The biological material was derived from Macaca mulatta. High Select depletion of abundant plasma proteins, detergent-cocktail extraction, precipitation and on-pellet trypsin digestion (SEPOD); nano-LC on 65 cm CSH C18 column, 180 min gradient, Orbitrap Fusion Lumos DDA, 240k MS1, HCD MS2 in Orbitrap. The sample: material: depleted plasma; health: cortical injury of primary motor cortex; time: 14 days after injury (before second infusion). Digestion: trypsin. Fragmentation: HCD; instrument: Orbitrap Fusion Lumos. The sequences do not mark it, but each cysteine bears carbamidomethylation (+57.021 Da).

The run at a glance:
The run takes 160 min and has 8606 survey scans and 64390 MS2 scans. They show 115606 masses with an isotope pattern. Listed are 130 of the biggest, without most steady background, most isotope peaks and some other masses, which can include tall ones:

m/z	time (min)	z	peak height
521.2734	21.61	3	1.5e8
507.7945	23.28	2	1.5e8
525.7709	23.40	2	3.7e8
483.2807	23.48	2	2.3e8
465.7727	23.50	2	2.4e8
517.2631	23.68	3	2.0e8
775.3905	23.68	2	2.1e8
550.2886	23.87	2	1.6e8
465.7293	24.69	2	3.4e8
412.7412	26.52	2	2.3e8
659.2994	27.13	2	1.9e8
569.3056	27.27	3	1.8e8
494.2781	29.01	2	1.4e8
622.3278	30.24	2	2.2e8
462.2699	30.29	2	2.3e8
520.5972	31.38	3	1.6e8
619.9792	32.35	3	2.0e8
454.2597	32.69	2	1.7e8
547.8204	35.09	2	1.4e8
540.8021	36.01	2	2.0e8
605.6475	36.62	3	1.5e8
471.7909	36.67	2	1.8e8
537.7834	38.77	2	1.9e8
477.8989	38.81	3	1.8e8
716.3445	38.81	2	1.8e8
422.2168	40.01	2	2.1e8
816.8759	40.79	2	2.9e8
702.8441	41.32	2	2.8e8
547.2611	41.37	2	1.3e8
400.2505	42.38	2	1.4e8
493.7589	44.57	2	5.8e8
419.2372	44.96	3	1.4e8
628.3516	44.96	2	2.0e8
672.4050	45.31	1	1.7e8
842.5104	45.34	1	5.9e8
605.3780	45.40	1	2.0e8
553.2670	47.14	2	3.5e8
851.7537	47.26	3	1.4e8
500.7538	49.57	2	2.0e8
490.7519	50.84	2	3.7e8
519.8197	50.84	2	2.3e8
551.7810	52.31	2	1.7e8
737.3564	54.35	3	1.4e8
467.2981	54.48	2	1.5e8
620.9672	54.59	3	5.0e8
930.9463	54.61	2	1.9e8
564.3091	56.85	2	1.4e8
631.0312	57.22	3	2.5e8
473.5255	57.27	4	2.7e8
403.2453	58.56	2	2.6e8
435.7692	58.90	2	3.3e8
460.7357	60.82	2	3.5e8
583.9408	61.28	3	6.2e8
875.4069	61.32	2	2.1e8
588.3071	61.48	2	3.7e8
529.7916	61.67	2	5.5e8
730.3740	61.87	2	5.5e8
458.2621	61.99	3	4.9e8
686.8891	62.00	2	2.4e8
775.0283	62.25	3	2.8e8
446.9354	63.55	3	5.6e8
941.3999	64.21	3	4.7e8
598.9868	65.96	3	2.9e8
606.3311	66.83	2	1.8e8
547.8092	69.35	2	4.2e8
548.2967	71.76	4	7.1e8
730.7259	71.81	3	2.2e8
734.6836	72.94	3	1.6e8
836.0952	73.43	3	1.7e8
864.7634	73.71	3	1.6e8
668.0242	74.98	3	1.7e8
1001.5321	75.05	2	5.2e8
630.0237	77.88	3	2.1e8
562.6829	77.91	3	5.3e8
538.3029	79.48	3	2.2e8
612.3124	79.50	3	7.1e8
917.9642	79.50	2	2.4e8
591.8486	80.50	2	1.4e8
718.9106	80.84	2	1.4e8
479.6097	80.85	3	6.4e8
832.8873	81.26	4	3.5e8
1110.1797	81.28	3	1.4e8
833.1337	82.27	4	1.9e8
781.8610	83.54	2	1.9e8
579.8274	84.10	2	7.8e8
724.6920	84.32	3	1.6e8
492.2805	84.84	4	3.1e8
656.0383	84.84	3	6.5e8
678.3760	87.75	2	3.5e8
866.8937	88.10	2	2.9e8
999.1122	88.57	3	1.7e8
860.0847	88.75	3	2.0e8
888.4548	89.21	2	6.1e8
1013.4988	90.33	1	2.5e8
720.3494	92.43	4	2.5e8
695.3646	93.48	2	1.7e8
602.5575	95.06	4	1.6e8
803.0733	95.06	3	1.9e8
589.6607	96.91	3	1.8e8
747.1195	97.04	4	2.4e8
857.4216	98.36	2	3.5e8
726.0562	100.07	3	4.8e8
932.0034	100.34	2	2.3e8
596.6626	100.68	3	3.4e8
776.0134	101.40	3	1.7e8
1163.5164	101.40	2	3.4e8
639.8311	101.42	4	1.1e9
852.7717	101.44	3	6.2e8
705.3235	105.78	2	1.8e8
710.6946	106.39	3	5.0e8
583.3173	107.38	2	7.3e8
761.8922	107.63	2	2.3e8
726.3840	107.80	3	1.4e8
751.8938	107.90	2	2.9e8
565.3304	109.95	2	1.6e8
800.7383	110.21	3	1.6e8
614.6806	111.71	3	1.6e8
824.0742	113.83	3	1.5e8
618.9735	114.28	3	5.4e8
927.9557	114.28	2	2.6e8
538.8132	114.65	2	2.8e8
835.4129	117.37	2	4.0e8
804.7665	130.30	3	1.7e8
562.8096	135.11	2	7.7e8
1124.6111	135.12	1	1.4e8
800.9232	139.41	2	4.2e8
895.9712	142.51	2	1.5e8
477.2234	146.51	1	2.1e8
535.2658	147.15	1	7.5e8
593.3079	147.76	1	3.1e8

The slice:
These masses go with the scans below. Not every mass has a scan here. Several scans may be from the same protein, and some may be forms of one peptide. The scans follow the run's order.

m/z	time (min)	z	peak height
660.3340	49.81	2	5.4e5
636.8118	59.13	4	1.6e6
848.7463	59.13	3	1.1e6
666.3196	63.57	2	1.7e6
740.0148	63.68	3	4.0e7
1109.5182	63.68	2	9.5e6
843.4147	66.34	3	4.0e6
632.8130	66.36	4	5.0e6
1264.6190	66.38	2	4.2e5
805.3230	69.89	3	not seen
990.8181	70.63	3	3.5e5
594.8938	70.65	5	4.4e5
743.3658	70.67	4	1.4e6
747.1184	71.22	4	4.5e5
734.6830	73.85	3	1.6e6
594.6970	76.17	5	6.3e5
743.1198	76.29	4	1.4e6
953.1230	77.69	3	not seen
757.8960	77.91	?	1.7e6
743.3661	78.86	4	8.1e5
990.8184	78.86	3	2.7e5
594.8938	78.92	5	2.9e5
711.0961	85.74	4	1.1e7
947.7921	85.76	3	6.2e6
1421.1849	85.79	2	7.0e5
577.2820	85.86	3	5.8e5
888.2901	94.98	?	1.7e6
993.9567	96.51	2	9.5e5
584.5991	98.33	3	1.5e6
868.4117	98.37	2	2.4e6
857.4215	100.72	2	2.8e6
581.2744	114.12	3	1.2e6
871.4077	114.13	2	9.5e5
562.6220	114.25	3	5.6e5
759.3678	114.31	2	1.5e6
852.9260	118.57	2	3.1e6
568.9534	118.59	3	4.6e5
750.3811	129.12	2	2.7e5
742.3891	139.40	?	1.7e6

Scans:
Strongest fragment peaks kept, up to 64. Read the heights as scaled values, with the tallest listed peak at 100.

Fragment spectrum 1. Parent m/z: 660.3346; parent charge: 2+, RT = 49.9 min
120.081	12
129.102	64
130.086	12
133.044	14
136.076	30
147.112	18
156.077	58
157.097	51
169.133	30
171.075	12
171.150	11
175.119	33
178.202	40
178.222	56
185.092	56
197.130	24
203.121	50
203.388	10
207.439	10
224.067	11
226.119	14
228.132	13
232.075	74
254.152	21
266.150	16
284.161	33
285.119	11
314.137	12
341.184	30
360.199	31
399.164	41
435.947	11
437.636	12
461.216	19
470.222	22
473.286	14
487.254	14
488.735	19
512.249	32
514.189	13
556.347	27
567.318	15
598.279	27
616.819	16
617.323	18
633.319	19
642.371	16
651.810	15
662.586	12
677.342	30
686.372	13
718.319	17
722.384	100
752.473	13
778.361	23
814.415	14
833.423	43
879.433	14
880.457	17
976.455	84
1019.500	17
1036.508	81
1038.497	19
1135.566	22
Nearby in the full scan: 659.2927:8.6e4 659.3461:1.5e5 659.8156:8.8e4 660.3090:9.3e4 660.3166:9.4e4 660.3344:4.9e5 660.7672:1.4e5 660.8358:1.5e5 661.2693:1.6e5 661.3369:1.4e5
Peptide: SPVGEQPILNEH (prob. 99%)
From: Haptoglobin (DHODH, F6Z0R5)
Fragment annotation: y1 +H (156.077) | y2 +E (285.119) | y3 +N (399.164) | y4 +L (512.249) | y6 +PI (722.384) | y9 +GEQ (1036.508) | y10 +V (1135.566) | y11²⁺ +P (616.819) | b2 +SP (185.092) | b3 +V (284.161) | b4 +G (341.184) | b5 +E (470.222) | b6 +Q (598.279) | y7-NH3 (833.423) | y9-NH3 (1019.500) | b3-H2O (266.150) | a2 (157.097) | prec-NH3²⁺ (651.810) | int(PVG) (254.152) | int(PILNE) (567.318) | y11²⁺ isotope (617.323)

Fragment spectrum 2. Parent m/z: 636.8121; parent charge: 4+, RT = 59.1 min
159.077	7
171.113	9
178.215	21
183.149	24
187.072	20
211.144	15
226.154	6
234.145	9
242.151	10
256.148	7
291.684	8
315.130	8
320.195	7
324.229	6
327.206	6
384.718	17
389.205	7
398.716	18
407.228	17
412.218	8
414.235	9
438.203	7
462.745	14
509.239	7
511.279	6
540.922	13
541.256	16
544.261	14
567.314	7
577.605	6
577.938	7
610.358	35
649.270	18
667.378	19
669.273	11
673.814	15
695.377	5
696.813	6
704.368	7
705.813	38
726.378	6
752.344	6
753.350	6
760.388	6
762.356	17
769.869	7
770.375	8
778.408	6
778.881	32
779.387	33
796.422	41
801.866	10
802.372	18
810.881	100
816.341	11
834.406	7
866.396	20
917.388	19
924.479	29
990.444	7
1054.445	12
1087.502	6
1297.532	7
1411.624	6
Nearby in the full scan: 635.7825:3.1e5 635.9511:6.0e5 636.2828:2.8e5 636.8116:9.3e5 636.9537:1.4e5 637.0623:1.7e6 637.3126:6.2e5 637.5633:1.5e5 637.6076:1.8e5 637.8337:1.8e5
Peptide: TPKSPVGEQPILNEHTFCAGM[Oxidation]SK (prob. 99%)
From: Haptoglobin (DHODH, F6Z0R5)
Fragment annotation: y2 +SK (234.145) | y4 +GM[Oxidation] (438.203) | y5 +A (509.239) | y6 +C (669.273) | y7 +F (816.341) | y8 +T (917.388) | y9 +H (1054.445) | y11 +NE (1297.532) | y11²⁺ (649.270) | y12²⁺ +L (705.813) | y13²⁺ +I (762.356) | y14²⁺ +P (810.881) | y14³⁺ (540.922) | b3 +TPK (327.206) | b4 +S (414.235) | b5²⁺ +P (256.148) | b6 +V (610.358) | b7 +G (667.378) | b8 +E (796.422) | b8²⁺ (398.716) | b9 +Q (924.479) | b9²⁺ (462.745) | y7-CH4SO (752.344) | y9-CH4SO (990.444) | y12-CH4SO²⁺ (673.814) | y12-H2O²⁺ (696.813) | y13-H2O²⁺ (753.350) | y14-CH4SO²⁺ (778.881) | y14-H2O²⁺ (801.866) | y14-NH3²⁺ (802.372) | y15-NH3²⁺ (866.396) | b8-H2O (778.408) | b8-NH3 (779.387) | a2 (171.113) | int(GE-CO) (159.077) | int(PI-CO) (183.149) | int(GE) (187.072) | int(PI) (211.144) | int(PK) (226.154) | int(GEQ) (315.130) | int(PIL) (324.229) | int(PILNE) (567.314) | y14³⁺ isotope (541.256)

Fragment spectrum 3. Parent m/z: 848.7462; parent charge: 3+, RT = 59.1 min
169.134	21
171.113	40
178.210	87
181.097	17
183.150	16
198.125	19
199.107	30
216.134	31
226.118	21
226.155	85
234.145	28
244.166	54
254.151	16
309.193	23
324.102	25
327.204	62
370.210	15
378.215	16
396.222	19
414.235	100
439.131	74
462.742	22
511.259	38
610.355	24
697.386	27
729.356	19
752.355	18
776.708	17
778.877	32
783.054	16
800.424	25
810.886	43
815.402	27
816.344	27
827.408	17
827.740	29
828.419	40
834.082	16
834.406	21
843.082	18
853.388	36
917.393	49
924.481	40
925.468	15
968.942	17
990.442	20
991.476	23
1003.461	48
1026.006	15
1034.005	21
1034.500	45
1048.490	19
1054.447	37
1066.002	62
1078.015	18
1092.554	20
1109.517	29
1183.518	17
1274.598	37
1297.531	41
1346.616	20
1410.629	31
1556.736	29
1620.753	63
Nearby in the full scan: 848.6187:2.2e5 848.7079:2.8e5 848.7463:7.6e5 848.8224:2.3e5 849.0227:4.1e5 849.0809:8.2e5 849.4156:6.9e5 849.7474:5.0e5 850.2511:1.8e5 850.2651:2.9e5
The same neutral mass as scan 2, in a different charge state and at about the same time. The peaks in common include that scan's b9, b9²⁺, y2, y7, y8, y9, y11 and y14²⁺.
Peptide: TPKSPVGEQPILNEHTFCAGM[Oxidation]SK (prob. 99%)
From: Haptoglobin (DHODH, F6Z0R5)
Fragment annotation: y2 +SK (234.145) | y7 (816.344) | y8 +T (917.393) | y9 +H (1054.447) | y11 +NE (1297.531) | y12 +L (1410.629) | y14 +PI (1620.753) | y14²⁺ (810.886) | y19²⁺ (1066.002) | y20²⁺ +S (1109.517) | b2 +TP (199.107) | b3 +K (327.204) | b4 +S (414.235) | b6 +PV (610.355) | b9 +GEQ (924.481) | b9²⁺ (462.742) | y2-H2O (216.134) | y8-CH4SO (853.388) | y9-CH4SO (990.442) | y12-CH4SO (1346.616) | y14-CH4SO²⁺ (778.877) | y19-CH4SO²⁺ (1034.005) | b2-H2O (181.097) | b3-H2O (309.193) | b4-H2O (396.222) | a2 (171.113) | int(QP-CO) (198.125) | int(QP) (226.118) | int(PK) (226.155) | int(PVG) (254.151) | y19-CH4SO²⁺ isotope (1034.500)

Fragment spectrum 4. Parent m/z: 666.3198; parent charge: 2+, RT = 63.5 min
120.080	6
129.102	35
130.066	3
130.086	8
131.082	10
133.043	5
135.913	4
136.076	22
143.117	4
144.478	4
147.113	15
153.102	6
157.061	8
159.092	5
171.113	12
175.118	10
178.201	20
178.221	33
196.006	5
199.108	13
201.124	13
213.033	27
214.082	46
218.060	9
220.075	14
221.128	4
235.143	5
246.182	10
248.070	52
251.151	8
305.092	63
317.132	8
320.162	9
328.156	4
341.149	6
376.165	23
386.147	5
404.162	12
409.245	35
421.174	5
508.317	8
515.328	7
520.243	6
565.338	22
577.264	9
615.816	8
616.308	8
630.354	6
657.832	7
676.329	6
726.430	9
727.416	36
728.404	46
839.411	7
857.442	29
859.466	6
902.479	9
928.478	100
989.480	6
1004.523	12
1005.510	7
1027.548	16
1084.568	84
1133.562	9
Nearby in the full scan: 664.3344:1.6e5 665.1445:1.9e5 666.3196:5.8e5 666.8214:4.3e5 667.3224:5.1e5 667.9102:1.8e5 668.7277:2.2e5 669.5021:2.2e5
Peptide: SCGVAEYGVYVK (prob. 99%)
From: Haptoglobin (DHODH, F6Z0R5)
Fragment annotation: y1 +K (147.113) | y2 +V (246.182) | y3 +Y (409.245) | y4 +V (508.317) | y5 +G (565.338) | y6 +Y (728.404) | y7 +E (857.442) | y8 +A (928.478) | y9 +V (1027.548) | y10 +G (1084.568) | b2 +SC (248.070) | b3 +G (305.092) | b4 +V (404.162) | y1-H2O (129.102) | y1-NH3 (130.086) | b4-H2O (386.147) | a2 (220.075) | a4 (376.165) | int(VA-CO) (143.117) | int(VA) (171.113) | int(CG) (218.060) | int(YGV) (320.162) | int(AEYG) (421.174) | imm. C(cam) (133.043) | imm. Y (136.076)

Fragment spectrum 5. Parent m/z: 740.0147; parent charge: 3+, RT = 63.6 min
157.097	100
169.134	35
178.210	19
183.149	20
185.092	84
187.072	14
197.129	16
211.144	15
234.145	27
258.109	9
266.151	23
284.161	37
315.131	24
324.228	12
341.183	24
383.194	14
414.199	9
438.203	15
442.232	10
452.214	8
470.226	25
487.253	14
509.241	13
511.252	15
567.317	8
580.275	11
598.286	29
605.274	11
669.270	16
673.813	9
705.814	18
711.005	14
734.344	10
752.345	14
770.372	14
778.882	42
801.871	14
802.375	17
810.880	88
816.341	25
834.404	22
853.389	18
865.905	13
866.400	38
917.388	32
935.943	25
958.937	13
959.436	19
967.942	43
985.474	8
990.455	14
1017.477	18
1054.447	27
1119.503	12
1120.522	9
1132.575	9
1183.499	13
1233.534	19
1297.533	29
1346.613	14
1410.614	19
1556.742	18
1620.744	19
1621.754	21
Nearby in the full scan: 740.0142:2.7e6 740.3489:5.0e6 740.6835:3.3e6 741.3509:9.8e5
Compared with scan 3, this peptide measures about 326.19 Da lighter. Recurring here: scan 3's y2, y7, y8, y9, y11, y12, y14 and y14²⁺. Moved by the same mass: that scan's b6 to 284.161 (b3 here), b9 to 598.286 (b6 here).
Peptide: SPVGEQPILNEHTFCAGM[Oxidation]SK (prob. 99%)
From: Haptoglobin (DHODH, F6Z0R5)
Fragment annotation: y2 +SK (234.145) | y4 +GM[Oxidation] (438.203) | y5 +A (509.241) | y6 +C (669.270) | y7 +F (816.341) | y8 +T (917.388) | y9 +H (1054.447) | y10 +E (1183.499) | y11 +N (1297.533) | y12 +L (1410.614) | y12²⁺ (705.814) | y14 +PI (1620.744) | y14²⁺ (810.880) | y17²⁺ +GEQ (967.942) | y18²⁺ +V (1017.477) | y19³⁺ +P (711.005) | b2 +SP (185.092) | b3 +V (284.161) | b4 +G (341.183) | b5 +E (470.226) | b6 +Q (598.286) | y6-CH4SO (605.274) | y7-CH4SO (752.345) | y8-CH4SO (853.389) | y9-CH4SO (990.455) | y11-CH4SO (1233.534) | y12-CH4SO (1346.613) | y12-CH4SO²⁺ (673.813) | y14-CH4SO²⁺ (778.882) | y14-H2O²⁺ (801.871) | y14-NH3²⁺ (802.375) | y15-H2O²⁺ (865.905) | y15-NH3²⁺ (866.400) | y17-CH4SO²⁺ (935.943) | y17-H2O²⁺ (958.937) | y17-NH3²⁺ (959.436) | y18-CH4SO²⁺ (985.474) | b3-H2O (266.151) | b5-H2O (452.214) | b6-H2O (580.275) | a2 (157.097) | a5 (442.232) | prec-NH3³⁺ (734.344) | int(PV-CO) (169.134) | int(PI-CO) (183.149) | int(GE) (187.072) | int(PV) (197.129) | int(PI) (211.144) | int(EQ) (258.109) | int(GEQ) (315.131) | int(PIL) (324.228) | int(PVGE) (383.194) | int(VGEQ) (414.199) | int(PVGEQ) (511.252) | int(PILNE) (567.317) | y14 isotope (1621.754)

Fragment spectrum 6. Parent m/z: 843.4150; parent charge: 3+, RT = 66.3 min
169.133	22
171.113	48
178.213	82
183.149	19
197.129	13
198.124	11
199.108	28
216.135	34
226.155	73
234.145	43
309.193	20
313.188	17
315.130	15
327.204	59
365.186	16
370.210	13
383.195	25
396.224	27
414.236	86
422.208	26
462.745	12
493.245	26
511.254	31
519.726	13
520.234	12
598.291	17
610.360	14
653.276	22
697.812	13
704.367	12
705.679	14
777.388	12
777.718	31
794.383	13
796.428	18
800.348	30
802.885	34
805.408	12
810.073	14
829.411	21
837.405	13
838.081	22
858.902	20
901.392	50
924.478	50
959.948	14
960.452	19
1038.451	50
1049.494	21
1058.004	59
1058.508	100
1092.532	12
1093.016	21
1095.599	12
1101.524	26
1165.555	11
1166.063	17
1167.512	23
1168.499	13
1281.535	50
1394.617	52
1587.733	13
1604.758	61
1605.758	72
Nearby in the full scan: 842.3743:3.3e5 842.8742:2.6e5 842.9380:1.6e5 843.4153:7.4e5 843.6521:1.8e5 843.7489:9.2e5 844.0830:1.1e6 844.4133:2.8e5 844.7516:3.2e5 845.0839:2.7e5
Compared with scan 3, this peptide measures about 15.99 Da lighter. Shared peaks include that scan's b2, b3, b4, b6, b9, b9²⁺ and y2. Shifted by that mass: scan 3's y7 to 800.348, y8 to 901.392, y9 to 1038.451, y11 to 1281.535, y12 to 1394.617.
Peptide: TPKSPVGEQPILNEHTFCAGMSK (prob. 99%)
From: Haptoglobin (DHODH, F6Z0R5)
Fragment annotation: y2 +SK (234.145) | y3 +M (365.186) | y4 +G (422.208) | y5 +A (493.245) | y6 +C (653.276) | y7 +F (800.348) | y8 +T (901.392) | y9 +H (1038.451) | y9²⁺ (519.726) | y11 +NE (1281.535) | y12 +L (1394.617) | y12²⁺ (697.812) | y14 +PI (1604.758) | y14²⁺ (802.885) | y17²⁺ +GEQ (959.948) | y19²⁺ +PV (1058.004) | y20²⁺ +S (1101.524) | y21³⁺ +K (777.388) | b2 +TP (199.108) | b3 +K (327.204) | b4 +S (414.236) | b6 +PV (610.360) | b8 +GE (796.428) | b9 +Q (924.478) | b9²⁺ (462.745) | y2-H2O (216.135) | y14-NH3 (1587.733) | y19-NH3²⁺ (1049.494) | y20-NH3²⁺ (1093.016) | b3-H2O (309.193) | b4-H2O (396.224) | a2 (171.113) | prec-H2O³⁺ (837.405) | int(PV-CO) (169.133) | int(PV) (197.129) | int(PK) (226.155) | int(PKS) (313.188) | int(GEQ) (315.130) | int(PVGE) (383.195) | int(PVGEQ) (511.254) | y21³⁺ isotope (777.718) | y17²⁺ isotope (960.452) | y19²⁺ isotope (1058.508) | y14 isotope (1605.758)

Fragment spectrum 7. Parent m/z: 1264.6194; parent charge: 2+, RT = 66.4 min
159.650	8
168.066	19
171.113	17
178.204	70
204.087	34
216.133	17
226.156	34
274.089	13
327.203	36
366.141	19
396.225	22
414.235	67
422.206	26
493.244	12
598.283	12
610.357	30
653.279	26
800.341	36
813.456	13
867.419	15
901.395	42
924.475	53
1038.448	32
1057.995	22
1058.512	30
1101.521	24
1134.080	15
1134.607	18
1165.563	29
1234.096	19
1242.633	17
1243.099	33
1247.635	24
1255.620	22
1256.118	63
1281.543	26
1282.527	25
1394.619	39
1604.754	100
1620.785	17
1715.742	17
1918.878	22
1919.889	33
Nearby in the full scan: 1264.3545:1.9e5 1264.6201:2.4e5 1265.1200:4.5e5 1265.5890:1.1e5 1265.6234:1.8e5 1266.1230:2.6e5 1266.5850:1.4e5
Same neutral mass as scan 6, in a different charge state and at about the same time. Recurring here: that scan's y7, y8, y9, y11, y12, y14, y19²⁺ and y20²⁺.
Peptide: TPKSPVGEQPILNEHTFCAGMSK (prob. 99%)
From: Haptoglobin (DHODH, F6Z0R5)
Fragment annotation: y4 (422.206) | y5 +A (493.244) | y6 +C (653.279) | y7 +F (800.341) | y8 +T (901.395) | y9 +H (1038.448) | y11 +NE (1281.543) | y12 +L (1394.619) | y14 +PI (1604.754) | y17 +GEQ (1918.878) | y19²⁺ +PV (1057.995) | y20²⁺ +S (1101.521) | y21²⁺ +K (1165.563) | b3 +TPK (327.203) | b4 +S (414.235) | b6 +PV (610.357) | b9 +GEQ (924.475) | b11 +PI (1134.607) | y2-H2O (216.133) | b4-H2O (396.225) | a2 (171.113) | prec-H2O²⁺ (1255.620) | prec-NH3²⁺ (1256.118) | int(PK) (226.156) | y17 isotope (1919.889)

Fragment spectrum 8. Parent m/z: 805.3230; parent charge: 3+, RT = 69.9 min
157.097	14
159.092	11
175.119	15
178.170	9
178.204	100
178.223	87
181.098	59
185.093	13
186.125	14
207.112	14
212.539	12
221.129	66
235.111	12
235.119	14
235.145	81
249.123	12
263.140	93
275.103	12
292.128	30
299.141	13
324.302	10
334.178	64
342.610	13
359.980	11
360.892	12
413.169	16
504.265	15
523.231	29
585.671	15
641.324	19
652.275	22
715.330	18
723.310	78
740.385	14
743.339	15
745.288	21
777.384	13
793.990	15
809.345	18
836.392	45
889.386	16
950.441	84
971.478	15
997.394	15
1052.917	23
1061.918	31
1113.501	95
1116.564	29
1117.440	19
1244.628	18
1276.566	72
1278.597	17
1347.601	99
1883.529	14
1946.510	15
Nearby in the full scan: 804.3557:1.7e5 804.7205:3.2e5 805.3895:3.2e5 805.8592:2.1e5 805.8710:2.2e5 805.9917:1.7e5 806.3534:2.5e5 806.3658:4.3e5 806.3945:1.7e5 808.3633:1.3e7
Peptide: YQEDTCYGDAGSAFAVHDLEK plus a calcium ion in place of two protons (+37.947 Da), site not determined (prob. 40%) or something else (prob. 60%)
From: Haptoglobin (DHODH, F6Z0R5), if the peptide is right
Fragment annotation: y4 (504.265) | y5 +H (641.324) | y6 +V (740.385) | y10 (1116.564) | y12 +AG (1244.628) | y15²⁺ +YGD[Cation:Ca] (809.345) | y18²⁺ +DTC (997.394) | y19²⁺ +E (1061.918) | b2 +YQ (292.128) | y19-H2O²⁺ (1052.917) | y20-NH3²⁺ (1117.440) | b2-NH3 (275.103)

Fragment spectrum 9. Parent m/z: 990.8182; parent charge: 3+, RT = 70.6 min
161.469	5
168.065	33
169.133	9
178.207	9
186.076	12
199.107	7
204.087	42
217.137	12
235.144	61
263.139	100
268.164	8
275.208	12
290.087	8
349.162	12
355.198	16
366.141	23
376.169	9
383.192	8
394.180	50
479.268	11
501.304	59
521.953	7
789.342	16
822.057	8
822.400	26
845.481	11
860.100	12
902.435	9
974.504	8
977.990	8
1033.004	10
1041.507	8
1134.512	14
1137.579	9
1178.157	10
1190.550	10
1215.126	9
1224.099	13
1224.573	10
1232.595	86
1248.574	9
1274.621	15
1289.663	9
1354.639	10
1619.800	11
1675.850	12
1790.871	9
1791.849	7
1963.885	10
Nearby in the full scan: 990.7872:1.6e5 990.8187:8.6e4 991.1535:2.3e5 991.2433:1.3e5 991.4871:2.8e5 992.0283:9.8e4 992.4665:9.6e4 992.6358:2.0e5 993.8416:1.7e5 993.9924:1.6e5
Peptide: YVMLPVADQYN[Deamidated]CIKHYEGSTVPEKK (prob. 95%)
From: Haptoglobin (DHODH, F6Z0R5)
Fragment annotation: y2 +KK (275.208) | y4 +PE (501.304) | y8 (845.481) | y9 +E (974.504) | y10 +Y (1137.579) | y11 +H (1274.621) | y14 +CIK (1675.850) | y15 +N[Deamidated] (1790.871) | y17²⁺ +QY (1041.507) | y21²⁺ (1232.595) | y23²⁺ +ML (1354.639) | b2 +YV (263.139) | b3 +M (394.180) | b3-H2O (376.169) | a2 (235.144) | int(PVA) (268.164) | int(PEK) (355.198) | int(PVAD) (383.192)

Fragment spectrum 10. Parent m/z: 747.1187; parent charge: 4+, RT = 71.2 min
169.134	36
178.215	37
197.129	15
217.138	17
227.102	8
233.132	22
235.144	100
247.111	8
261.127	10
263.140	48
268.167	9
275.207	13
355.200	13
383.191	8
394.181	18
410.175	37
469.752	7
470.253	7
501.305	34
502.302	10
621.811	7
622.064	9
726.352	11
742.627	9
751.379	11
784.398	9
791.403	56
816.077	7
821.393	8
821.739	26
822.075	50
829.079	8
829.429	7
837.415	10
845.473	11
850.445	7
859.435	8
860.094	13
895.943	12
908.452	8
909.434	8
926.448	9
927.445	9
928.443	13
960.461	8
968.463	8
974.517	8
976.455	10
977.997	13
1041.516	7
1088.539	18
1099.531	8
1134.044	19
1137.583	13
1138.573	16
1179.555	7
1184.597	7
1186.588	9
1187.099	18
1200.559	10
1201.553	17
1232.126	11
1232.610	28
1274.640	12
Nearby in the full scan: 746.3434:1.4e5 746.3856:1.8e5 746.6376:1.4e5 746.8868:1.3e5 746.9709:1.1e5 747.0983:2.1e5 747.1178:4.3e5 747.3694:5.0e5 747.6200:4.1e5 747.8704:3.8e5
Compared with scan 9, this peptide measures about 15.01 Da heavier. The peaks in common include that scan's b2, y2, y4, y8, y9, y10 and y11.
Peptide: YVM[Oxidation]LPVADQYNCIKHYEGSTVPEKK (prob. 90%)
From: Haptoglobin (DHODH, F6Z0R5)
Fragment annotation: y2 +KK (275.207) | y4 +PE (501.305) | y8 (845.473) | y9 +E (974.517) | y10 +Y (1137.583) | y11 +H (1274.640) | y19²⁺ (1134.044) | y21³⁺ +PV (821.739) | y22³⁺ +L (859.435) | y23³⁺ +M[Oxidation] (908.452) | b2 +YV (263.140) | b3 +M[Oxidation] (410.175) | y14-H2O²⁺ (829.429) | y16-NH3²⁺ (968.463) | a2 (235.144) | int(PVA) (268.167) | int(PEK) (355.200) | int(PVAD) (383.191) | y21³⁺ isotope (822.075)

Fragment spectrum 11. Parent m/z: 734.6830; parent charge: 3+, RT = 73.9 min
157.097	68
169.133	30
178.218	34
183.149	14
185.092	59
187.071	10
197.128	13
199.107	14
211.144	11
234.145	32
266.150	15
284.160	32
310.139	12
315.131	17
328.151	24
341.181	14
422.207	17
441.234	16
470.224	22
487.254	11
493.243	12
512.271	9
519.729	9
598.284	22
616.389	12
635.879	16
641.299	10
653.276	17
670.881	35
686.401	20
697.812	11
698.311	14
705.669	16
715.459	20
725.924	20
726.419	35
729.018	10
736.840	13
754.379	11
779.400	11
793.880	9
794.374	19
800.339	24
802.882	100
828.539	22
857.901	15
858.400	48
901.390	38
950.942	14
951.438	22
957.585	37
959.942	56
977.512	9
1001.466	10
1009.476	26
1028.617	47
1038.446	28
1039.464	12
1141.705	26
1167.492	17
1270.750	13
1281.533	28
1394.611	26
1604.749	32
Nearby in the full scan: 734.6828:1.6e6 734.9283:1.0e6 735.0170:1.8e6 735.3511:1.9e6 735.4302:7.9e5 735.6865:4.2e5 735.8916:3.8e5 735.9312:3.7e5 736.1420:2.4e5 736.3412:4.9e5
Compared with scan 5, the neutral mass is about 16.00 Da lighter. Recurring here: that scan's b2, b3, b4, b5, b6 and y2. Shifted by that mass: that scan's y4 to 422.207, y5 to 493.243, y6 to 653.276, y7 to 800.339, y8 to 901.390.
Peptide: SPVGEQPILNEHTFCAGMSK (prob. 99%)
From: Haptoglobin (DHODH, F6Z0R5)
Fragment annotation: y2 +SK (234.145) | y4 +GM (422.207) | y5 +A (493.243) | y6 +C (653.276) | y7 +F (800.339) | y8 +T (901.390) | y9 +H (1038.446) | y9²⁺ (519.729) | y10 +E (1167.492) | y11 +N (1281.533) | y12 +L (1394.611) | y12²⁺ (697.812) | y14 +PI (1604.749) | y14²⁺ (802.882) | y17²⁺ +GEQ (959.942) | y18²⁺ +V (1009.476) | y19³⁺ +P (705.669) | b2 +SP (185.092) | b3 +V (284.160) | b4 +G (341.181) | b5 +E (470.224) | b6 +Q (598.284) | y14-H2O²⁺ (793.880) | y14-NH3²⁺ (794.374) | y15-H2O²⁺ (857.901) | y15-NH3²⁺ (858.400) | y17-H2O²⁺ (950.942) | b3-H2O (266.150) | a2 (157.097) | int(PV-CO) (169.133) | int(PI-CO) (183.149) | int(GE) (187.071) | int(PV) (197.128) | int(PI) (211.144) | int(GEQ) (315.131) | y12²⁺ isotope (698.311) | y17-H2O²⁺ isotope (951.438)

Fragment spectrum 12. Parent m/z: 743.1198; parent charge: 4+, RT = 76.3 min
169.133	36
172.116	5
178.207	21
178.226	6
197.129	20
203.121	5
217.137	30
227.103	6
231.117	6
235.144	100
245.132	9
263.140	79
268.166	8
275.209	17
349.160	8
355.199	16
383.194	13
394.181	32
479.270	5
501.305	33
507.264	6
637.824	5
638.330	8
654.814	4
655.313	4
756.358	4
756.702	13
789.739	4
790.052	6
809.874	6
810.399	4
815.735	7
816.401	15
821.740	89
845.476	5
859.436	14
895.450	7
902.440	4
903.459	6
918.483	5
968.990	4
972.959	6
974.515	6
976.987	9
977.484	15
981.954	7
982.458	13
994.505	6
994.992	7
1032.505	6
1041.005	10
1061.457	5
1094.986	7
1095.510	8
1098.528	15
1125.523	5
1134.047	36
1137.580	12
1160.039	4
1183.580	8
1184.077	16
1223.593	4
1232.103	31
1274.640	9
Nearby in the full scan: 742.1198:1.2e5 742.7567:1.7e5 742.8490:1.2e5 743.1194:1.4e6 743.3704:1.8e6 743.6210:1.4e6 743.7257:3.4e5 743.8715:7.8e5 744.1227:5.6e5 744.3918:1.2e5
Relative to scan 9, the neutral mass is about 0.98 Da lighter. The peaks in common include that scan's b2, b3, y2, y4, y8, y9, y10 and y11. Moved by the same mass, divided by the ion's charge: that scan's y17²⁺ to 1041.005, y21²⁺ to 1232.103.
Peptide: YVMLPVADQYNCIKHYEGSTVPEKK (prob. 99%)
From: Haptoglobin (DHODH, F6Z0R5)
Fragment annotation: y2 +KK (275.209) | y4 +PE (501.305) | y8 (845.476) | y9 +E (974.515) | y10 +Y (1137.580) | y11 +H (1274.640) | y11²⁺ (637.824) | y15²⁺ (895.450) | y16²⁺ +Y (976.987) | y17²⁺ +Q (1041.005) | y18²⁺ +D (1098.528) | y19²⁺ +A (1134.047) | y19³⁺ (756.358) | y20²⁺ +V (1183.580) | y21²⁺ +P (1232.103) | y21³⁺ (821.740) | y22³⁺ +L (859.436) | b2 +YV (263.140) | b3 +M (394.181) | b4 +L (507.264) | y17-NH3²⁺ (1032.505) | y19-NH3²⁺ (1125.523) | y21-NH3²⁺ (1223.593) | b2-H2O (245.132) | a2 (235.144) | a4 (479.270) | int(PV-CO) (169.133) | int(PV) (197.129) | int(VM-CO) (203.121) | int(PE) (227.103) | int(VM) (231.117) | int(PVA) (268.166) | int(PEK) (355.199) | int(PVAD) (383.194) | y11²⁺ isotope (638.330) | y16²⁺ isotope (977.484) | y20²⁺ isotope (1184.077)

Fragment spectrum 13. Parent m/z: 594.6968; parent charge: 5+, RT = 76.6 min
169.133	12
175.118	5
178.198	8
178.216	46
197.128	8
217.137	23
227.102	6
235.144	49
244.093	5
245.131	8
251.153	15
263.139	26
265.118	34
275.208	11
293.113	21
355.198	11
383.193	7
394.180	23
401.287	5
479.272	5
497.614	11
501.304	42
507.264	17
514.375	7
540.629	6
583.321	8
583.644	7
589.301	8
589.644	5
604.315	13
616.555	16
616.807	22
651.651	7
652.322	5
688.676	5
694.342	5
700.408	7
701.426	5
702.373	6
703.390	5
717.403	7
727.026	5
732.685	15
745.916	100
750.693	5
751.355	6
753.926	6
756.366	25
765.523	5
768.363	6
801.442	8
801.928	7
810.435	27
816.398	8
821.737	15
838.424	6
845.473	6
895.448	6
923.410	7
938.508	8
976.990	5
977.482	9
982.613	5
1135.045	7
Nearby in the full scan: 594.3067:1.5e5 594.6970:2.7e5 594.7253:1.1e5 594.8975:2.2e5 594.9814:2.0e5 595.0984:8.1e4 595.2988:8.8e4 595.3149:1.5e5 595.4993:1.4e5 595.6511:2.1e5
The same neutral mass as scan 12, at another charge and at about the same time. Recurring here: scan 12's b4, y2, y4, y8, y15²⁺, y16²⁺, y19³⁺ and y21³⁺.
Peptide: YVMLPVADQYNCIKHYEGSTVPEKK (prob. 99%)
From: Haptoglobin (DHODH, F6Z0R5)
Fragment annotation: y2 +KK (275.208) | y4 +PE (501.304) | y4²⁺ (251.153) | y6 +TV (701.426) | y8 +GS (845.473) | y14²⁺ (838.424) | y15²⁺ +N (895.448) | y16²⁺ +Y (976.990) | y16³⁺ (651.651) | y17³⁺ +Q (694.342) | y18³⁺ +D (732.685) | y19³⁺ +A (756.366) | y21³⁺ +PV (821.737) | b2 +YV (263.139) | b3 +M (394.180) | b4 +L (507.264) | b5 +P (604.315) | b6 +V (703.390) | b2-H2O (245.131) | a2 (235.144) | a4 (479.272) | int(PEK) (355.198) | int(PVAD) (383.193)

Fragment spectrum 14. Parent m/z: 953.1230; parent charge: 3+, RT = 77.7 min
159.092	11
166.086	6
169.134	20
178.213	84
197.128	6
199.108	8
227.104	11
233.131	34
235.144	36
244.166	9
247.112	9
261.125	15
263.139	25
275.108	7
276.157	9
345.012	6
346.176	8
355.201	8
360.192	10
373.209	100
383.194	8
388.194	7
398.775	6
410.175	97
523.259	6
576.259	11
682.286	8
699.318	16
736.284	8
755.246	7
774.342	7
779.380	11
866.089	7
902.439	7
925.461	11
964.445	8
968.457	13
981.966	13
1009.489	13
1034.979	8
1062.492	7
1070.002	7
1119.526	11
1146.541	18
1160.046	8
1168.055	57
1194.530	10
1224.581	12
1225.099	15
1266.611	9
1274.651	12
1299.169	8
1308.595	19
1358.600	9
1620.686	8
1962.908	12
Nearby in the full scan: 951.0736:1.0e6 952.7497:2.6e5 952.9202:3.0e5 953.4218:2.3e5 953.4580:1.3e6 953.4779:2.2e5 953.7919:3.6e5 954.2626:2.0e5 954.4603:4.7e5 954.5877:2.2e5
Compared with scan 10, the neutral mass is about 128.10 Da lighter. The peaks in common include that scan's b2 and b3. Shifted by that mass, divided by the ion's charge: that scan's y4 to 373.209 (y3 here), y10 to 1009.489 (y9 here), y11 to 1146.541 (y10 here), y19²⁺ to 1070.002 (y18²⁺ here).
Peptide: YVM[Oxidation]LPVADQYNCIKHYEGSTVPEK (prob. 90%)
From: Haptoglobin (DHODH, F6Z0R5)
Fragment annotation: y2 +EK (276.157) | y3 +P (373.209) | y9 (1009.489) | y10 +H (1146.541) | y11 +K (1274.651) | y18²⁺ (1070.002) | y19²⁺ +V (1119.526) | y20²⁺ +P (1168.055) | y21²⁺ +L (1224.581) | b2 +YV (263.139) | b3 +M[Oxidation] (410.175) | b4 +L (523.259) | y3-H2O (355.201) | y16-NH3²⁺ (968.457) | b3-CH4SO (346.176) | b17-NH3²⁺ (1062.492) | a2 (235.144) | int(PV-CO) (169.134) | int(PV) (197.128) | int(PE-CO) (199.108) | int(PE) (227.104) | int(M[Oxidation]L-CO) (233.131) | int(VM[Oxidation]) (247.112) | int(M[Oxidation]L) (261.125) | int(PVAD) (383.194)

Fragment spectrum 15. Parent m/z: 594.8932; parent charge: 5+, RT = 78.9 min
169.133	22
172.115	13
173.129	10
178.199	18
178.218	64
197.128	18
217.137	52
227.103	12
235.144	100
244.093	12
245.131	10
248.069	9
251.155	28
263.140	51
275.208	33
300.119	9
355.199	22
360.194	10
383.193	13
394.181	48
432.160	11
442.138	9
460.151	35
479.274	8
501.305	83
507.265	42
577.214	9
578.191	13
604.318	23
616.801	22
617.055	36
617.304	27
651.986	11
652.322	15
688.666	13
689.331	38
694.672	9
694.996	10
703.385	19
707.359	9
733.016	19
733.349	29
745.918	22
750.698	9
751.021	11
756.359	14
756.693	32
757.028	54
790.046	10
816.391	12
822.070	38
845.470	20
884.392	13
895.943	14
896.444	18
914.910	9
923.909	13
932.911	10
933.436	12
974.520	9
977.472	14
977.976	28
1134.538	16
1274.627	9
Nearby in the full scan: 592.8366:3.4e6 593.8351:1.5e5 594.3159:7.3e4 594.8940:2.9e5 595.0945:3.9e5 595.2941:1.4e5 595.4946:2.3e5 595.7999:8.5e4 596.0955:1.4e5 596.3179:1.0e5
The same neutral mass as scan 9, at another charge, but 8 min later. The peaks in common include that scan's b2, b3, y2, y4, y8 and y9.
Peptide: YVMLPVADQYN[Deamidated]CIKHYEGSTVPEKK (prob. 95%)
From: Haptoglobin (DHODH, F6Z0R5)
Fragment annotation: y2 +KK (275.208) | y4 +PE (501.305) | y4²⁺ (251.155) | y8 (845.470) | y9 +E (974.520) | y15²⁺ (895.943) | y16²⁺ +Y (977.472) | y16³⁺ (651.986) | y17³⁺ +Q (694.672) | y18³⁺ +D (733.016) | y19²⁺ +A (1134.538) | y19³⁺ (756.693) | y21³⁺ +PV (822.070) | b2 +YV (263.140) | b3 +M (394.181) | b4 +L (507.265) | b5 +P (604.318) | b6 +V (703.385) | b2-H2O (245.131) | a2 (235.144) | int(PV-CO) (169.133) | int(PV) (197.128) | int(PE) (227.103) | int(DQ) (244.093) | int(PEK) (355.199) | int(PVAD) (383.193) | y16³⁺ isotope (652.322) | y18³⁺ isotope (733.349) | y19³⁺ isotope (757.028) | y15²⁺ isotope (896.444) | y16²⁺ isotope (977.976)

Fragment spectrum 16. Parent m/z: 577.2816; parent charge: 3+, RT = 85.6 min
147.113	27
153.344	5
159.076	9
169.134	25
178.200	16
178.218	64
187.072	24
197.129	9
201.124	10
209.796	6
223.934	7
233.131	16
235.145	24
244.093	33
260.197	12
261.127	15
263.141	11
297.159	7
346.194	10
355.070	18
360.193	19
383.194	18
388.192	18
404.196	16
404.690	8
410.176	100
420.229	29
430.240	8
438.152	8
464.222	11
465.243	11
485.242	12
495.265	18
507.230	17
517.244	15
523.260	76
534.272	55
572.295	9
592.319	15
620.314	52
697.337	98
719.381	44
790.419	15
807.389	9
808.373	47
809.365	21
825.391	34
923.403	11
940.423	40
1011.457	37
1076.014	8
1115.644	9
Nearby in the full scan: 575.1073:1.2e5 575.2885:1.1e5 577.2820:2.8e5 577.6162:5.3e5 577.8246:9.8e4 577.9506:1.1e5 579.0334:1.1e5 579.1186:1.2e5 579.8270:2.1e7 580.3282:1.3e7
Compared with scan 14, this peptide measures about 1127.52 Da lighter. Recurring here: that scan's b2, b3 and b4.
Peptide: YVM[Oxidation]LPVADQYNCIK (prob. 99%)
From: Haptoglobin (DHODH, F6Z0R5)
Fragment annotation: y1 +K (147.113) | y2 +I (260.197) | y3 +C (420.229) | y4 +N (534.272) | y5 +Y (697.337) | y6 +Q (825.391) | y7 +D (940.423) | y8 +A (1011.457) | b2 +YV (263.141) | b3 +M[Oxidation] (410.176) | b4 +L (523.260) | b5 +P (620.314) | b6 +V (719.381) | b7 +A (790.419) | y4-NH3 (517.244) | y6-NH3 (808.373) | y6-NH3²⁺ (404.690) | y7-NH3 (923.403) | a2 (235.145) | a4 (495.265) | a5 (592.319) | int(AD-CO) (159.076) | int(PV-CO) (169.134) | int(AD) (187.072) | int(PV) (197.129) | int(M[Oxidation]L-CO) (233.131) | int(DQ) (244.093) | int(M[Oxidation]L) (261.127) | int(VM[Oxidation]L) (360.193) | int(PVAD) (383.194)

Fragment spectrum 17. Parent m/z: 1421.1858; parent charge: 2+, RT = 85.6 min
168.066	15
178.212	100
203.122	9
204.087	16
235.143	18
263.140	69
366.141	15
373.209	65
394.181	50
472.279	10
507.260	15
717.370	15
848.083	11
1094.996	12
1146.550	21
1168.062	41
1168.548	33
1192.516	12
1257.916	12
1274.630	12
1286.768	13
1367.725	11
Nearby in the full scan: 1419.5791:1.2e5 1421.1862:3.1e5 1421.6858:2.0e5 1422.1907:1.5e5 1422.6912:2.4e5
Against scan 14, this peptide measures about 15.99 Da lighter. Recurring here: that scan's b2, y3, y10, y11 and y20²⁺. Shifted by that mass: scan 14's b3 to 394.181, b4 to 507.260.
Peptide: YVMLPVADQYNCIKHYEGSTVPEK (prob. 90%)
From: Haptoglobin (DHODH, F6Z0R5)
Fragment annotation: y3 +PEK (373.209) | y4 +V (472.279) | y7 +GST (717.370) | y10 +HYE (1146.550) | y11 +K (1274.630) | y20²⁺ (1168.062) | b2 +YV (263.140) | b3 +M (394.181) | b4 +L (507.260) | a2 (235.143)

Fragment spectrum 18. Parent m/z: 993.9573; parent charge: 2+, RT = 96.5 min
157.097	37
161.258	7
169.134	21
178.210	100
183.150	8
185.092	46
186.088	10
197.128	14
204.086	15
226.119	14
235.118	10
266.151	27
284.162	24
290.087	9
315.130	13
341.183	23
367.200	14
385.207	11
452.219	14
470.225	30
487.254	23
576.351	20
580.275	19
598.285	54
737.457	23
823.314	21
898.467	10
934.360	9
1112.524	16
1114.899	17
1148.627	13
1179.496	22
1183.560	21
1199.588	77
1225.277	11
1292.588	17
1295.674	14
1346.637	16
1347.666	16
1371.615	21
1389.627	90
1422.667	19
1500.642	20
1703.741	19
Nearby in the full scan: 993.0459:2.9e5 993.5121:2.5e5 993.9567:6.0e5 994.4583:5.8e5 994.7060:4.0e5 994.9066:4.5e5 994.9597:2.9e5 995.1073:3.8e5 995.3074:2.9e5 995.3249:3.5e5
Against scan 11, this peptide measures about 215.13 Da lighter. Recurring here: scan 11's b2, b3, b4, b5 and b6. Moved by the same mass: scan 11's y9 to 823.314 (y7 here), y12 to 1179.496 (y10 here), y14 to 1389.627 (y12 here).
Peptide: SPVGEQPILNEHTFCAGM (prob. 90%)
From: Haptoglobin (DHODH, F6Z0R5)
Fragment annotation: y7 (823.314) | y10 +LNE (1179.496) | y11 +I (1292.588) | y12 +P (1389.627) | y15 +GEQ (1703.741) | b2 +SP (185.092) | b3 +V (284.162) | b4 +G (341.183) | b5 +E (470.225) | b6 +Q (598.285) | y8-H2O (934.360) | y12-H2O (1371.615) | y13-NH3 (1500.642) | b3-H2O (266.151) | b5-H2O (452.219) | b6-H2O (580.275) | a2 (157.097) | int(PV-CO) (169.134) | int(PV) (197.128) | int(QP) (226.119) | int(GEQ) (315.130)

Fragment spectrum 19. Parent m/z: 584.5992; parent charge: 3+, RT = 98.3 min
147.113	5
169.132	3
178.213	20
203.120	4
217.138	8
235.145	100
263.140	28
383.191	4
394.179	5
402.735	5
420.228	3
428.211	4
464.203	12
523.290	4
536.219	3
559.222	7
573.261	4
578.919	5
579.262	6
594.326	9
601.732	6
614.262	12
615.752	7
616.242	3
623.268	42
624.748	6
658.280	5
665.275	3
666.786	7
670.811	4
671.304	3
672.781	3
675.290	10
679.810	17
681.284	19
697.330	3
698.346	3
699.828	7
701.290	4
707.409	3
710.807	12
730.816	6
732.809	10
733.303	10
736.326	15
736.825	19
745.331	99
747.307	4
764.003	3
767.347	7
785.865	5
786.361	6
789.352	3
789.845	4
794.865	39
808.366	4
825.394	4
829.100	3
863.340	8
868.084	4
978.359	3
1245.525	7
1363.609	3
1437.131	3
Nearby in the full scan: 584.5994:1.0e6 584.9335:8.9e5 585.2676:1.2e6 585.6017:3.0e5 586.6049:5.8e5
Relative to scan 16, this peptide measures about 21.95 Da heavier. Shared peaks include that scan's b2, y1, y3, y5 and y6.
Peptide: YVMLPVADQYNCIK with a calcium ion in place of two protons (+37.947 Da); the site is not settled (prob. 90%)
From: Haptoglobin (DHODH, F6Z0R5)
Fragment annotation: y1 +K (147.113) | y3 +CI (420.228) | y5 +YN (697.330) | y6 +Q (825.394) | y7 +D[Cation:Ca] (978.359) | y10 +PVA (1245.525) | y10²⁺ (623.268) | y11²⁺ +L (679.810) | y12²⁺ +M (745.331) | y13²⁺ +V (794.865) | b2 +YV (263.140) | b3 +M (394.179) | y6-NH3 (808.366) | y10-H2O²⁺ (614.262) | y11-H2O²⁺ (670.811) | y11-NH3²⁺ (671.304) | y12-H2O²⁺ (736.326) | y12-NH3²⁺ (736.825) | y13-H2O²⁺ (785.865) | a2 (235.145) | prec-NH3³⁺ (578.919) | y13-H2O²⁺ isotope (786.361)

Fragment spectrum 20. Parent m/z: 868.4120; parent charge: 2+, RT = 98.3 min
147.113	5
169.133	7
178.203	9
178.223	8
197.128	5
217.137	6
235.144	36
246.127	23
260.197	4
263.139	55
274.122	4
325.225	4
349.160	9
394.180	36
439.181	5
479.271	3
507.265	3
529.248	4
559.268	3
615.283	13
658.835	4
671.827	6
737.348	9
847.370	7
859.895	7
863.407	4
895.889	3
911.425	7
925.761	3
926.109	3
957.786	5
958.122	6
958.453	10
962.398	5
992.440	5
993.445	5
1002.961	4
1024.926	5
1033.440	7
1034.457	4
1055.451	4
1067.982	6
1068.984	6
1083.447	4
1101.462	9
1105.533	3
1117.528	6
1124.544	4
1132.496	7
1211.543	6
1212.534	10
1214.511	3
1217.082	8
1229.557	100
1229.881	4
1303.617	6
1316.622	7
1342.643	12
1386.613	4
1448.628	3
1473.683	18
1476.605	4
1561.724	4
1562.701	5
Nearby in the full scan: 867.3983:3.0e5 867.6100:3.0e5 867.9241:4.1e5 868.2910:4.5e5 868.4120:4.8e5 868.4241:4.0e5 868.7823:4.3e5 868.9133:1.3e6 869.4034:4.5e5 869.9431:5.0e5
Compared with scan 16, this peptide measures about 5.99 Da heavier. Recurring here: scan 16's b2, y1 and y2.
Peptide: YVMLPVADQYNCIK, carrying a sodium ion in place of a proton (+21.982 Da) at an undetermined site (prob. 90%)
From: Haptoglobin (DHODH, F6Z0R5)
Fragment annotation: y1 +K (147.113) | y2 +I (260.197) | y7 (962.398) | y8 +A (1033.440) | y9 +V (1132.496) | y10 +P (1229.557) | y10²⁺ (615.283) | y11 +L (1342.643) | y11²⁺ (671.827) | y12 +M (1473.683) | y12²⁺ (737.348) | b2 +YV (263.139) | b3 +M (394.180) | b4 +L (507.265) | b8 (911.425) | b12 (1476.605) | y10-H2O (1211.543) | y10-NH3 (1212.534) | a2 (235.144) | a4 (479.271) | a12 (1448.628) | prec-NH3²⁺ (859.895) | int(PV-CO) (169.133) | int(PV) (197.128) | int(CI-CO) (246.127) | int(CI) (274.122)

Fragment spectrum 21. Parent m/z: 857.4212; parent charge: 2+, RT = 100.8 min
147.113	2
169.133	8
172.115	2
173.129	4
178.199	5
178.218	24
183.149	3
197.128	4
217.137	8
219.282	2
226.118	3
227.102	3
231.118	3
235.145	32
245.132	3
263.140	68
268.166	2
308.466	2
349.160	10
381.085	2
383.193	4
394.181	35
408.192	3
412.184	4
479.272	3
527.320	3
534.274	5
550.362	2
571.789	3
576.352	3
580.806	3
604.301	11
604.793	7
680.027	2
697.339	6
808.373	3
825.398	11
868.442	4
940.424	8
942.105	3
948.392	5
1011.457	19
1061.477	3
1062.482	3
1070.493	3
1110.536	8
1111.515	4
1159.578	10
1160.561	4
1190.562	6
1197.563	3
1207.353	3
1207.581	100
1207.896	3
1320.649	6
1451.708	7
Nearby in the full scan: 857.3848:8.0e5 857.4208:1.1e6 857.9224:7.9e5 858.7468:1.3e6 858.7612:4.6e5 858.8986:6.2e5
Compared with scan 16, the neutral mass is about 16.00 Da lighter. Recurring here: scan 16's b2, y1, y4, y5, y6, y7 and y8. Shifted by that mass: that scan's b3 to 394.181.
Peptide: YVMLPVADQYNCIK (prob. 99%)
From: Haptoglobin (DHODH, F6Z0R5)
Fragment annotation: y1 +K (147.113) | y4 +NCI (534.274) | y5 +Y (697.339) | y6 +Q (825.398) | y7 +D (940.424) | y8 +A (1011.457) | y9 +V (1110.536) | y10 +P (1207.581) | y10²⁺ (604.301) | y11 +L (1320.649) | y12 +M (1451.708) | b2 +YV (263.140) | b3 +M (394.181) | y6-NH3 (808.373) | y10-NH3 (1190.562) | b2-H2O (245.132) | a2 (235.145) | int(PV-CO) (169.133) | int(PV) (197.128) | int(VM) (231.118) | int(PVA) (268.166) | int(PVAD) (383.193)

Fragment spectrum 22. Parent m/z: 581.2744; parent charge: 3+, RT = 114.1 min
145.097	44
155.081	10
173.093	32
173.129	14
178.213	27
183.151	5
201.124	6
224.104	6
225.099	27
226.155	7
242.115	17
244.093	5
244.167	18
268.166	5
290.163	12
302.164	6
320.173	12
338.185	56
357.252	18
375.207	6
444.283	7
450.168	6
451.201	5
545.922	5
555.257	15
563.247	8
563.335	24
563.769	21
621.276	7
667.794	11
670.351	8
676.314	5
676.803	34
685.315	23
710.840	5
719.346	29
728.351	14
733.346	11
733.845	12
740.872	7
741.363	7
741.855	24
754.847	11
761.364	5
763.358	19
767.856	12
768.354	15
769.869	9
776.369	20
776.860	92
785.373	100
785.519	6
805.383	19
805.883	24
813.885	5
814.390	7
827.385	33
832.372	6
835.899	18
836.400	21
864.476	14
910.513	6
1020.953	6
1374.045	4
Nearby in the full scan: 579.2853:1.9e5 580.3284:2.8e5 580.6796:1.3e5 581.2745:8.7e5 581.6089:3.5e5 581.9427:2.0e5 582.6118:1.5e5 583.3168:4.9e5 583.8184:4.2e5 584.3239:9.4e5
Peptide: ATSIQDWVQKTIAEN, carrying a calcium ion in place of two protons (+37.947 Da) at an undetermined site (prob. 90%)
From: Haptoglobin (DHODH, F6Z0R5)
Fragment annotation: y6²⁺ (338.185) | y10²⁺ (621.276) | y11²⁺ +Q (685.315) | y12²⁺ +I (741.855) | y13²⁺ +S (785.373) | y14²⁺ +T (835.899) | b2 +AT (173.093) | b13²⁺ (740.872) | b14²⁺ +E (805.383) | y2-H2O (244.093) | y11-H2O²⁺ (676.314) | y11-NH3²⁺ (676.803) | y12-NH3²⁺ (733.346) | y13-H2O²⁺ (776.369) | y13-NH3²⁺ (776.860) | y14-NH3²⁺ (827.385) | b2-H2O (155.081) | b3-H2O (242.115) | a2 (145.097) | int(SI-CO) (173.129) | int(SI) (201.124) | y12-NH3²⁺ isotope (733.845) | b14²⁺ isotope (805.883) | y14²⁺ isotope (836.400)

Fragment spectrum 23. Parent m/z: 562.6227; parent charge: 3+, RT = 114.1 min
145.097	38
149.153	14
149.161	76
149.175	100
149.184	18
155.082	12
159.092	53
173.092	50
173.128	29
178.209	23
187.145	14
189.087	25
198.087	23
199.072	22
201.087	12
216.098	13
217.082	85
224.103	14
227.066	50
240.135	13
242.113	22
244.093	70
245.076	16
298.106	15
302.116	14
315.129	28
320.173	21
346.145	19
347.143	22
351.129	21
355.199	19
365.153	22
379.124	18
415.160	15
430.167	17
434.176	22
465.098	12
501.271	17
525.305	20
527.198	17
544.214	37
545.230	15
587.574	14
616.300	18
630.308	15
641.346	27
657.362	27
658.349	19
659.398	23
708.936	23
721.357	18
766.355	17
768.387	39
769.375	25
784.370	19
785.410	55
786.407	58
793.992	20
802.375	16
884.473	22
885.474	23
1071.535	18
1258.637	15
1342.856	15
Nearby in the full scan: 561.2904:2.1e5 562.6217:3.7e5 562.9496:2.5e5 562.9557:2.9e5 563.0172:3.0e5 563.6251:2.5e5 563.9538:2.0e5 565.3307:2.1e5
Peptide: ATSIQDWVQKTIAE[Dehydrated]N (prob. 70%) or ATSIQDWVQKT[Dehydrated]IAEN (prob. 10%) or something else (prob. 20%)
The fragments leave the site open.
From: Haptoglobin (DHODH, F6Z0R5), if the peptide is right
Fragment annotation (top candidate): y2 +E[Dehydrated]N (244.093) | y3 +A (315.129) | y6 +KTI (657.362) | y7 +Q (785.410) | y8 +V (884.473) | b2 +AT (173.092) | b5 +SIQ (501.271) | b6 +D (616.300) | b7 +W (802.375) | b11 (1258.637) | y2-NH3 (227.066) | y3-NH3 (298.106) | y6-H2O²⁺ (320.173) | y7-NH3 (768.387) | b2-H2O (155.082) | b3-H2O (242.113) | b4-H2O (355.199) | b7-H2O (784.370) | a2 (145.097) | imm. W (159.092) | y8 isotope (885.474)

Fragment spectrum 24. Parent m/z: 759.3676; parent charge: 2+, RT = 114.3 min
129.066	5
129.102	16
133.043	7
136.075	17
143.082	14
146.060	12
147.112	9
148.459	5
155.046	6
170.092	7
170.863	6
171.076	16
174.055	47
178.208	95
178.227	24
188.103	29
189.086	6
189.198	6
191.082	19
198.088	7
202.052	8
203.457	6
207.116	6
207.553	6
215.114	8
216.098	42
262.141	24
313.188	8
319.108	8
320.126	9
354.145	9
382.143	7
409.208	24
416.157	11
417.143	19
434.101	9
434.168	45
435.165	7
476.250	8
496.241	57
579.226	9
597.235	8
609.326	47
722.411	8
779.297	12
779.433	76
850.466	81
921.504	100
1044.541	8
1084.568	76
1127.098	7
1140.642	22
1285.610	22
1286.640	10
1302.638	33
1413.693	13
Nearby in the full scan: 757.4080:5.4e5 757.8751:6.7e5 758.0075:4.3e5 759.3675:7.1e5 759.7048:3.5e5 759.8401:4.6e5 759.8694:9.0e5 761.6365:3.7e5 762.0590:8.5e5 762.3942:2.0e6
Peptide: NTW[Dioxidation]YAAGILSFDK (prob. 90%)
From: Haptoglobin (DHODH, F6Z0R5)
Fragment annotation: y1 +K (147.112) | y2 +D (262.141) | y3 +F (409.208) | y4 +S (496.241) | y5 +L (609.326) | y6 +I (722.411) | y7 +G (779.433) | y8 +A (850.466) | y9 +A (921.504) | y10 +Y (1084.568) | y11 +W[Dioxidation] (1302.638) | b2 +NT (216.098) | b3 +W[Dioxidation] (434.168) | b4 +Y (597.235) | y1-H2O (129.102) | y11-NH3 (1285.610) | b2-H2O (198.088) | b3-H2O (416.157) | b3-NH3 (417.143) | b4-H2O (579.226) | b7-NH3 (779.297) | a2 (188.103) | int(AG) (129.066) | int(AA) (143.082) | int(AAGI) (313.188) | int(TW[Dioxidation]) (320.126) | int(W[Dioxidation]Y-CO) (354.145) | int(W[Dioxidation]Y) (382.143) | imm. Y (136.075)

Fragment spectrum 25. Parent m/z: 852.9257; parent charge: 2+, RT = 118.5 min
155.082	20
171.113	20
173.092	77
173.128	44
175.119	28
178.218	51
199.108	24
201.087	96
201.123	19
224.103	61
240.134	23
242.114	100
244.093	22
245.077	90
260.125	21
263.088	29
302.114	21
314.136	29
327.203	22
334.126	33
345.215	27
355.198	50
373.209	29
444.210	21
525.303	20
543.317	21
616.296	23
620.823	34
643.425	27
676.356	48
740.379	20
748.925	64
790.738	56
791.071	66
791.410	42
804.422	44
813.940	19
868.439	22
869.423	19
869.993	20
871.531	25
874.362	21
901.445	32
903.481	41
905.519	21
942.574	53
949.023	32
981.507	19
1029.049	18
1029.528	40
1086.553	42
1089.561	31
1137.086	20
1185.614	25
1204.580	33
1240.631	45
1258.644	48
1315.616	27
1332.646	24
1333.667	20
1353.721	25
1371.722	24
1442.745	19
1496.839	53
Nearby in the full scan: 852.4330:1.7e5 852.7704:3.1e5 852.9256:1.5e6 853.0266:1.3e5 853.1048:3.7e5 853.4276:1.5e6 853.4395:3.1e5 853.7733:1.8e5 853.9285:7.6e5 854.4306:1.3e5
Peptide: ATSIQDWVQKTIAEN[Deamidated] (prob. 99%)
From: Haptoglobin (DHODH, F6Z0R5)
Fragment annotation: y2 +EN[Deamidated] (263.088) | y3 +A (334.126) | y6 +KTI (676.356) | y8 +VQ (903.481) | y9 +W (1089.561) | y10 +D (1204.580) | y11 +Q (1332.646) | b2 +AT (173.092) | b3 +S (260.125) | b4 +I (373.209) | b6 +QD (616.296) | b8 +WV (901.445) | b11 +QKT (1258.644) | b12 +I (1371.722) | y2-H2O (245.077) | y11-NH3 (1315.616) | b2-H2O (155.082) | b3-H2O (242.114) | b4-H2O (355.198) | b11-H2O (1240.631) | b11-H2O²⁺ (620.823) | b12-H2O (1353.721) | a4 (345.215) | int(SI-CO) (173.128) | int(AE) (201.087) | int(SI) (201.123) | int(QD) (244.093) | int(DW) (302.114) | int(SIQD) (444.210)

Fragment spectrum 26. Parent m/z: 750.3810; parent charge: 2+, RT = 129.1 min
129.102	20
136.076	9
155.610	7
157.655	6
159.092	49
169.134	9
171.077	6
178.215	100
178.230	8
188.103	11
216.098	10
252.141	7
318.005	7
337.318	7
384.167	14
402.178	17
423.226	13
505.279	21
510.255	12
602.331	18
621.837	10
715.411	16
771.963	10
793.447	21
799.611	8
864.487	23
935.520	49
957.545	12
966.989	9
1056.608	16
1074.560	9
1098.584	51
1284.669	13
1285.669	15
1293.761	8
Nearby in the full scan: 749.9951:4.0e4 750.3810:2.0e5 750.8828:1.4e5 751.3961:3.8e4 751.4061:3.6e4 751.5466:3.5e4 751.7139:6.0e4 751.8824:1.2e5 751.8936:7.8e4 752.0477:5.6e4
Peptide: not identified

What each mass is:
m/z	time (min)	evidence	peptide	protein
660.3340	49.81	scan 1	SPVGEQPILNEH	DHODH
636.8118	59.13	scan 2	TPKSPVGEQPILNEHTFCAGM[Oxidation]SK	DHODH
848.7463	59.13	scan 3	TPKSPVGEQPILNEHTFCAGM[Oxidation]SK	DHODH
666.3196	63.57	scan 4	SCGVAEYGVYVK	DHODH
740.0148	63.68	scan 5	SPVGEQPILNEHTFCAGM[Oxidation]SK	DHODH
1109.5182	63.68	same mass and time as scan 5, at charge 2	SPVGEQPILNEHTFCAGM[Oxidation]SK	DHODH
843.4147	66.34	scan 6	TPKSPVGEQPILNEHTFCAGMSK	DHODH
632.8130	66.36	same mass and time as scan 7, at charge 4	TPKSPVGEQPILNEHTFCAGMSK	DHODH
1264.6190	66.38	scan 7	TPKSPVGEQPILNEHTFCAGMSK	DHODH
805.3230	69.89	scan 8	YQEDTCYGDAGSAFAVHDLEK with a calcium ion in place of two protons (+37.947 Da); the site is not settled (only a guess)	DHODH, if the peptide is right
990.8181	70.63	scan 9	YVMLPVADQYN[Deamidated]CIKHYEGSTVPEKK	DHODH
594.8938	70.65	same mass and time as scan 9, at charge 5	YVMLPVADQYN[Deamidated]CIKHYEGSTVPEKK	DHODH
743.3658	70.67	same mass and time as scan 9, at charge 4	YVMLPVADQYN[Deamidated]CIKHYEGSTVPEKK	DHODH
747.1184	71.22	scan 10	YVM[Oxidation]LPVADQYNCIKHYEGSTVPEKK	DHODH
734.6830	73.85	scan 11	SPVGEQPILNEHTFCAGMSK	DHODH
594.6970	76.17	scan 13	YVMLPVADQYNCIKHYEGSTVPEKK	DHODH
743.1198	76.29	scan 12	YVMLPVADQYNCIKHYEGSTVPEKK	DHODH
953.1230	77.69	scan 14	YVM[Oxidation]LPVADQYNCIKHYEGSTVPEK	DHODH
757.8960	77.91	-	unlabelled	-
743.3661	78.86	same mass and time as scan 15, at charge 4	YVMLPVADQYN[Deamidated]CIKHYEGSTVPEKK	DHODH
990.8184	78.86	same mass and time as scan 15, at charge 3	YVMLPVADQYN[Deamidated]CIKHYEGSTVPEKK	DHODH
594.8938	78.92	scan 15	YVMLPVADQYN[Deamidated]CIKHYEGSTVPEKK	DHODH
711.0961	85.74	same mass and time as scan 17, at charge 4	YVMLPVADQYNCIKHYEGSTVPEK	DHODH
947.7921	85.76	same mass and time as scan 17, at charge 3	YVMLPVADQYNCIKHYEGSTVPEK	DHODH
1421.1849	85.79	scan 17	YVMLPVADQYNCIKHYEGSTVPEK	DHODH
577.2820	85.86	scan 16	YVM[Oxidation]LPVADQYNCIK	DHODH
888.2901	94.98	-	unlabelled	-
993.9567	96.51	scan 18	SPVGEQPILNEHTFCAGM	DHODH
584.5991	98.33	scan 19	YVMLPVADQYNCIK + a calcium ion in place of two protons (+37.947 Da) (site open)	DHODH
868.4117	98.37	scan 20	YVMLPVADQYNCIK + a sodium ion in place of a proton (+21.982 Da) (site open)	DHODH
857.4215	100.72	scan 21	YVMLPVADQYNCIK	DHODH
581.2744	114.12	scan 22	ATSIQDWVQKTIAEN, carrying a calcium ion in place of two protons (+37.947 Da) at an undetermined site	DHODH
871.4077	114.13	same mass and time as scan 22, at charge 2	ATSIQDWVQKTIAEN and a calcium ion in place of two protons (+37.947 Da), position not fixed by the fragments	DHODH
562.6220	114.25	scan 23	ATSIQDWVQKTIAE[Dehydrated]N (uncertain)	DHODH, if the peptide is right
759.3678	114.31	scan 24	NTW[Dioxidation]YAAGILSFDK	DHODH
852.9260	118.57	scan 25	ATSIQDWVQKTIAEN[Deamidated]	DHODH
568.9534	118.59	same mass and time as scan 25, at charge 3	ATSIQDWVQKTIAEN[Deamidated]	DHODH
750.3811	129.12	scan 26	unlabelled	-
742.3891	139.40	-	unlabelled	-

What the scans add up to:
- Scans 1, 2, 3, 4, 5, 6, 7, 9, 10, 11, 12, 13, 14, 15, 16, 17, 18, 19, 20, 21, 22, 24 and 25: 10 peptides of Haptoglobin (DHODH, F6Z0R5). These scans cover residues 240-287 and 309-348 of its 348 residues. Scans 8 and 23 may belong here too.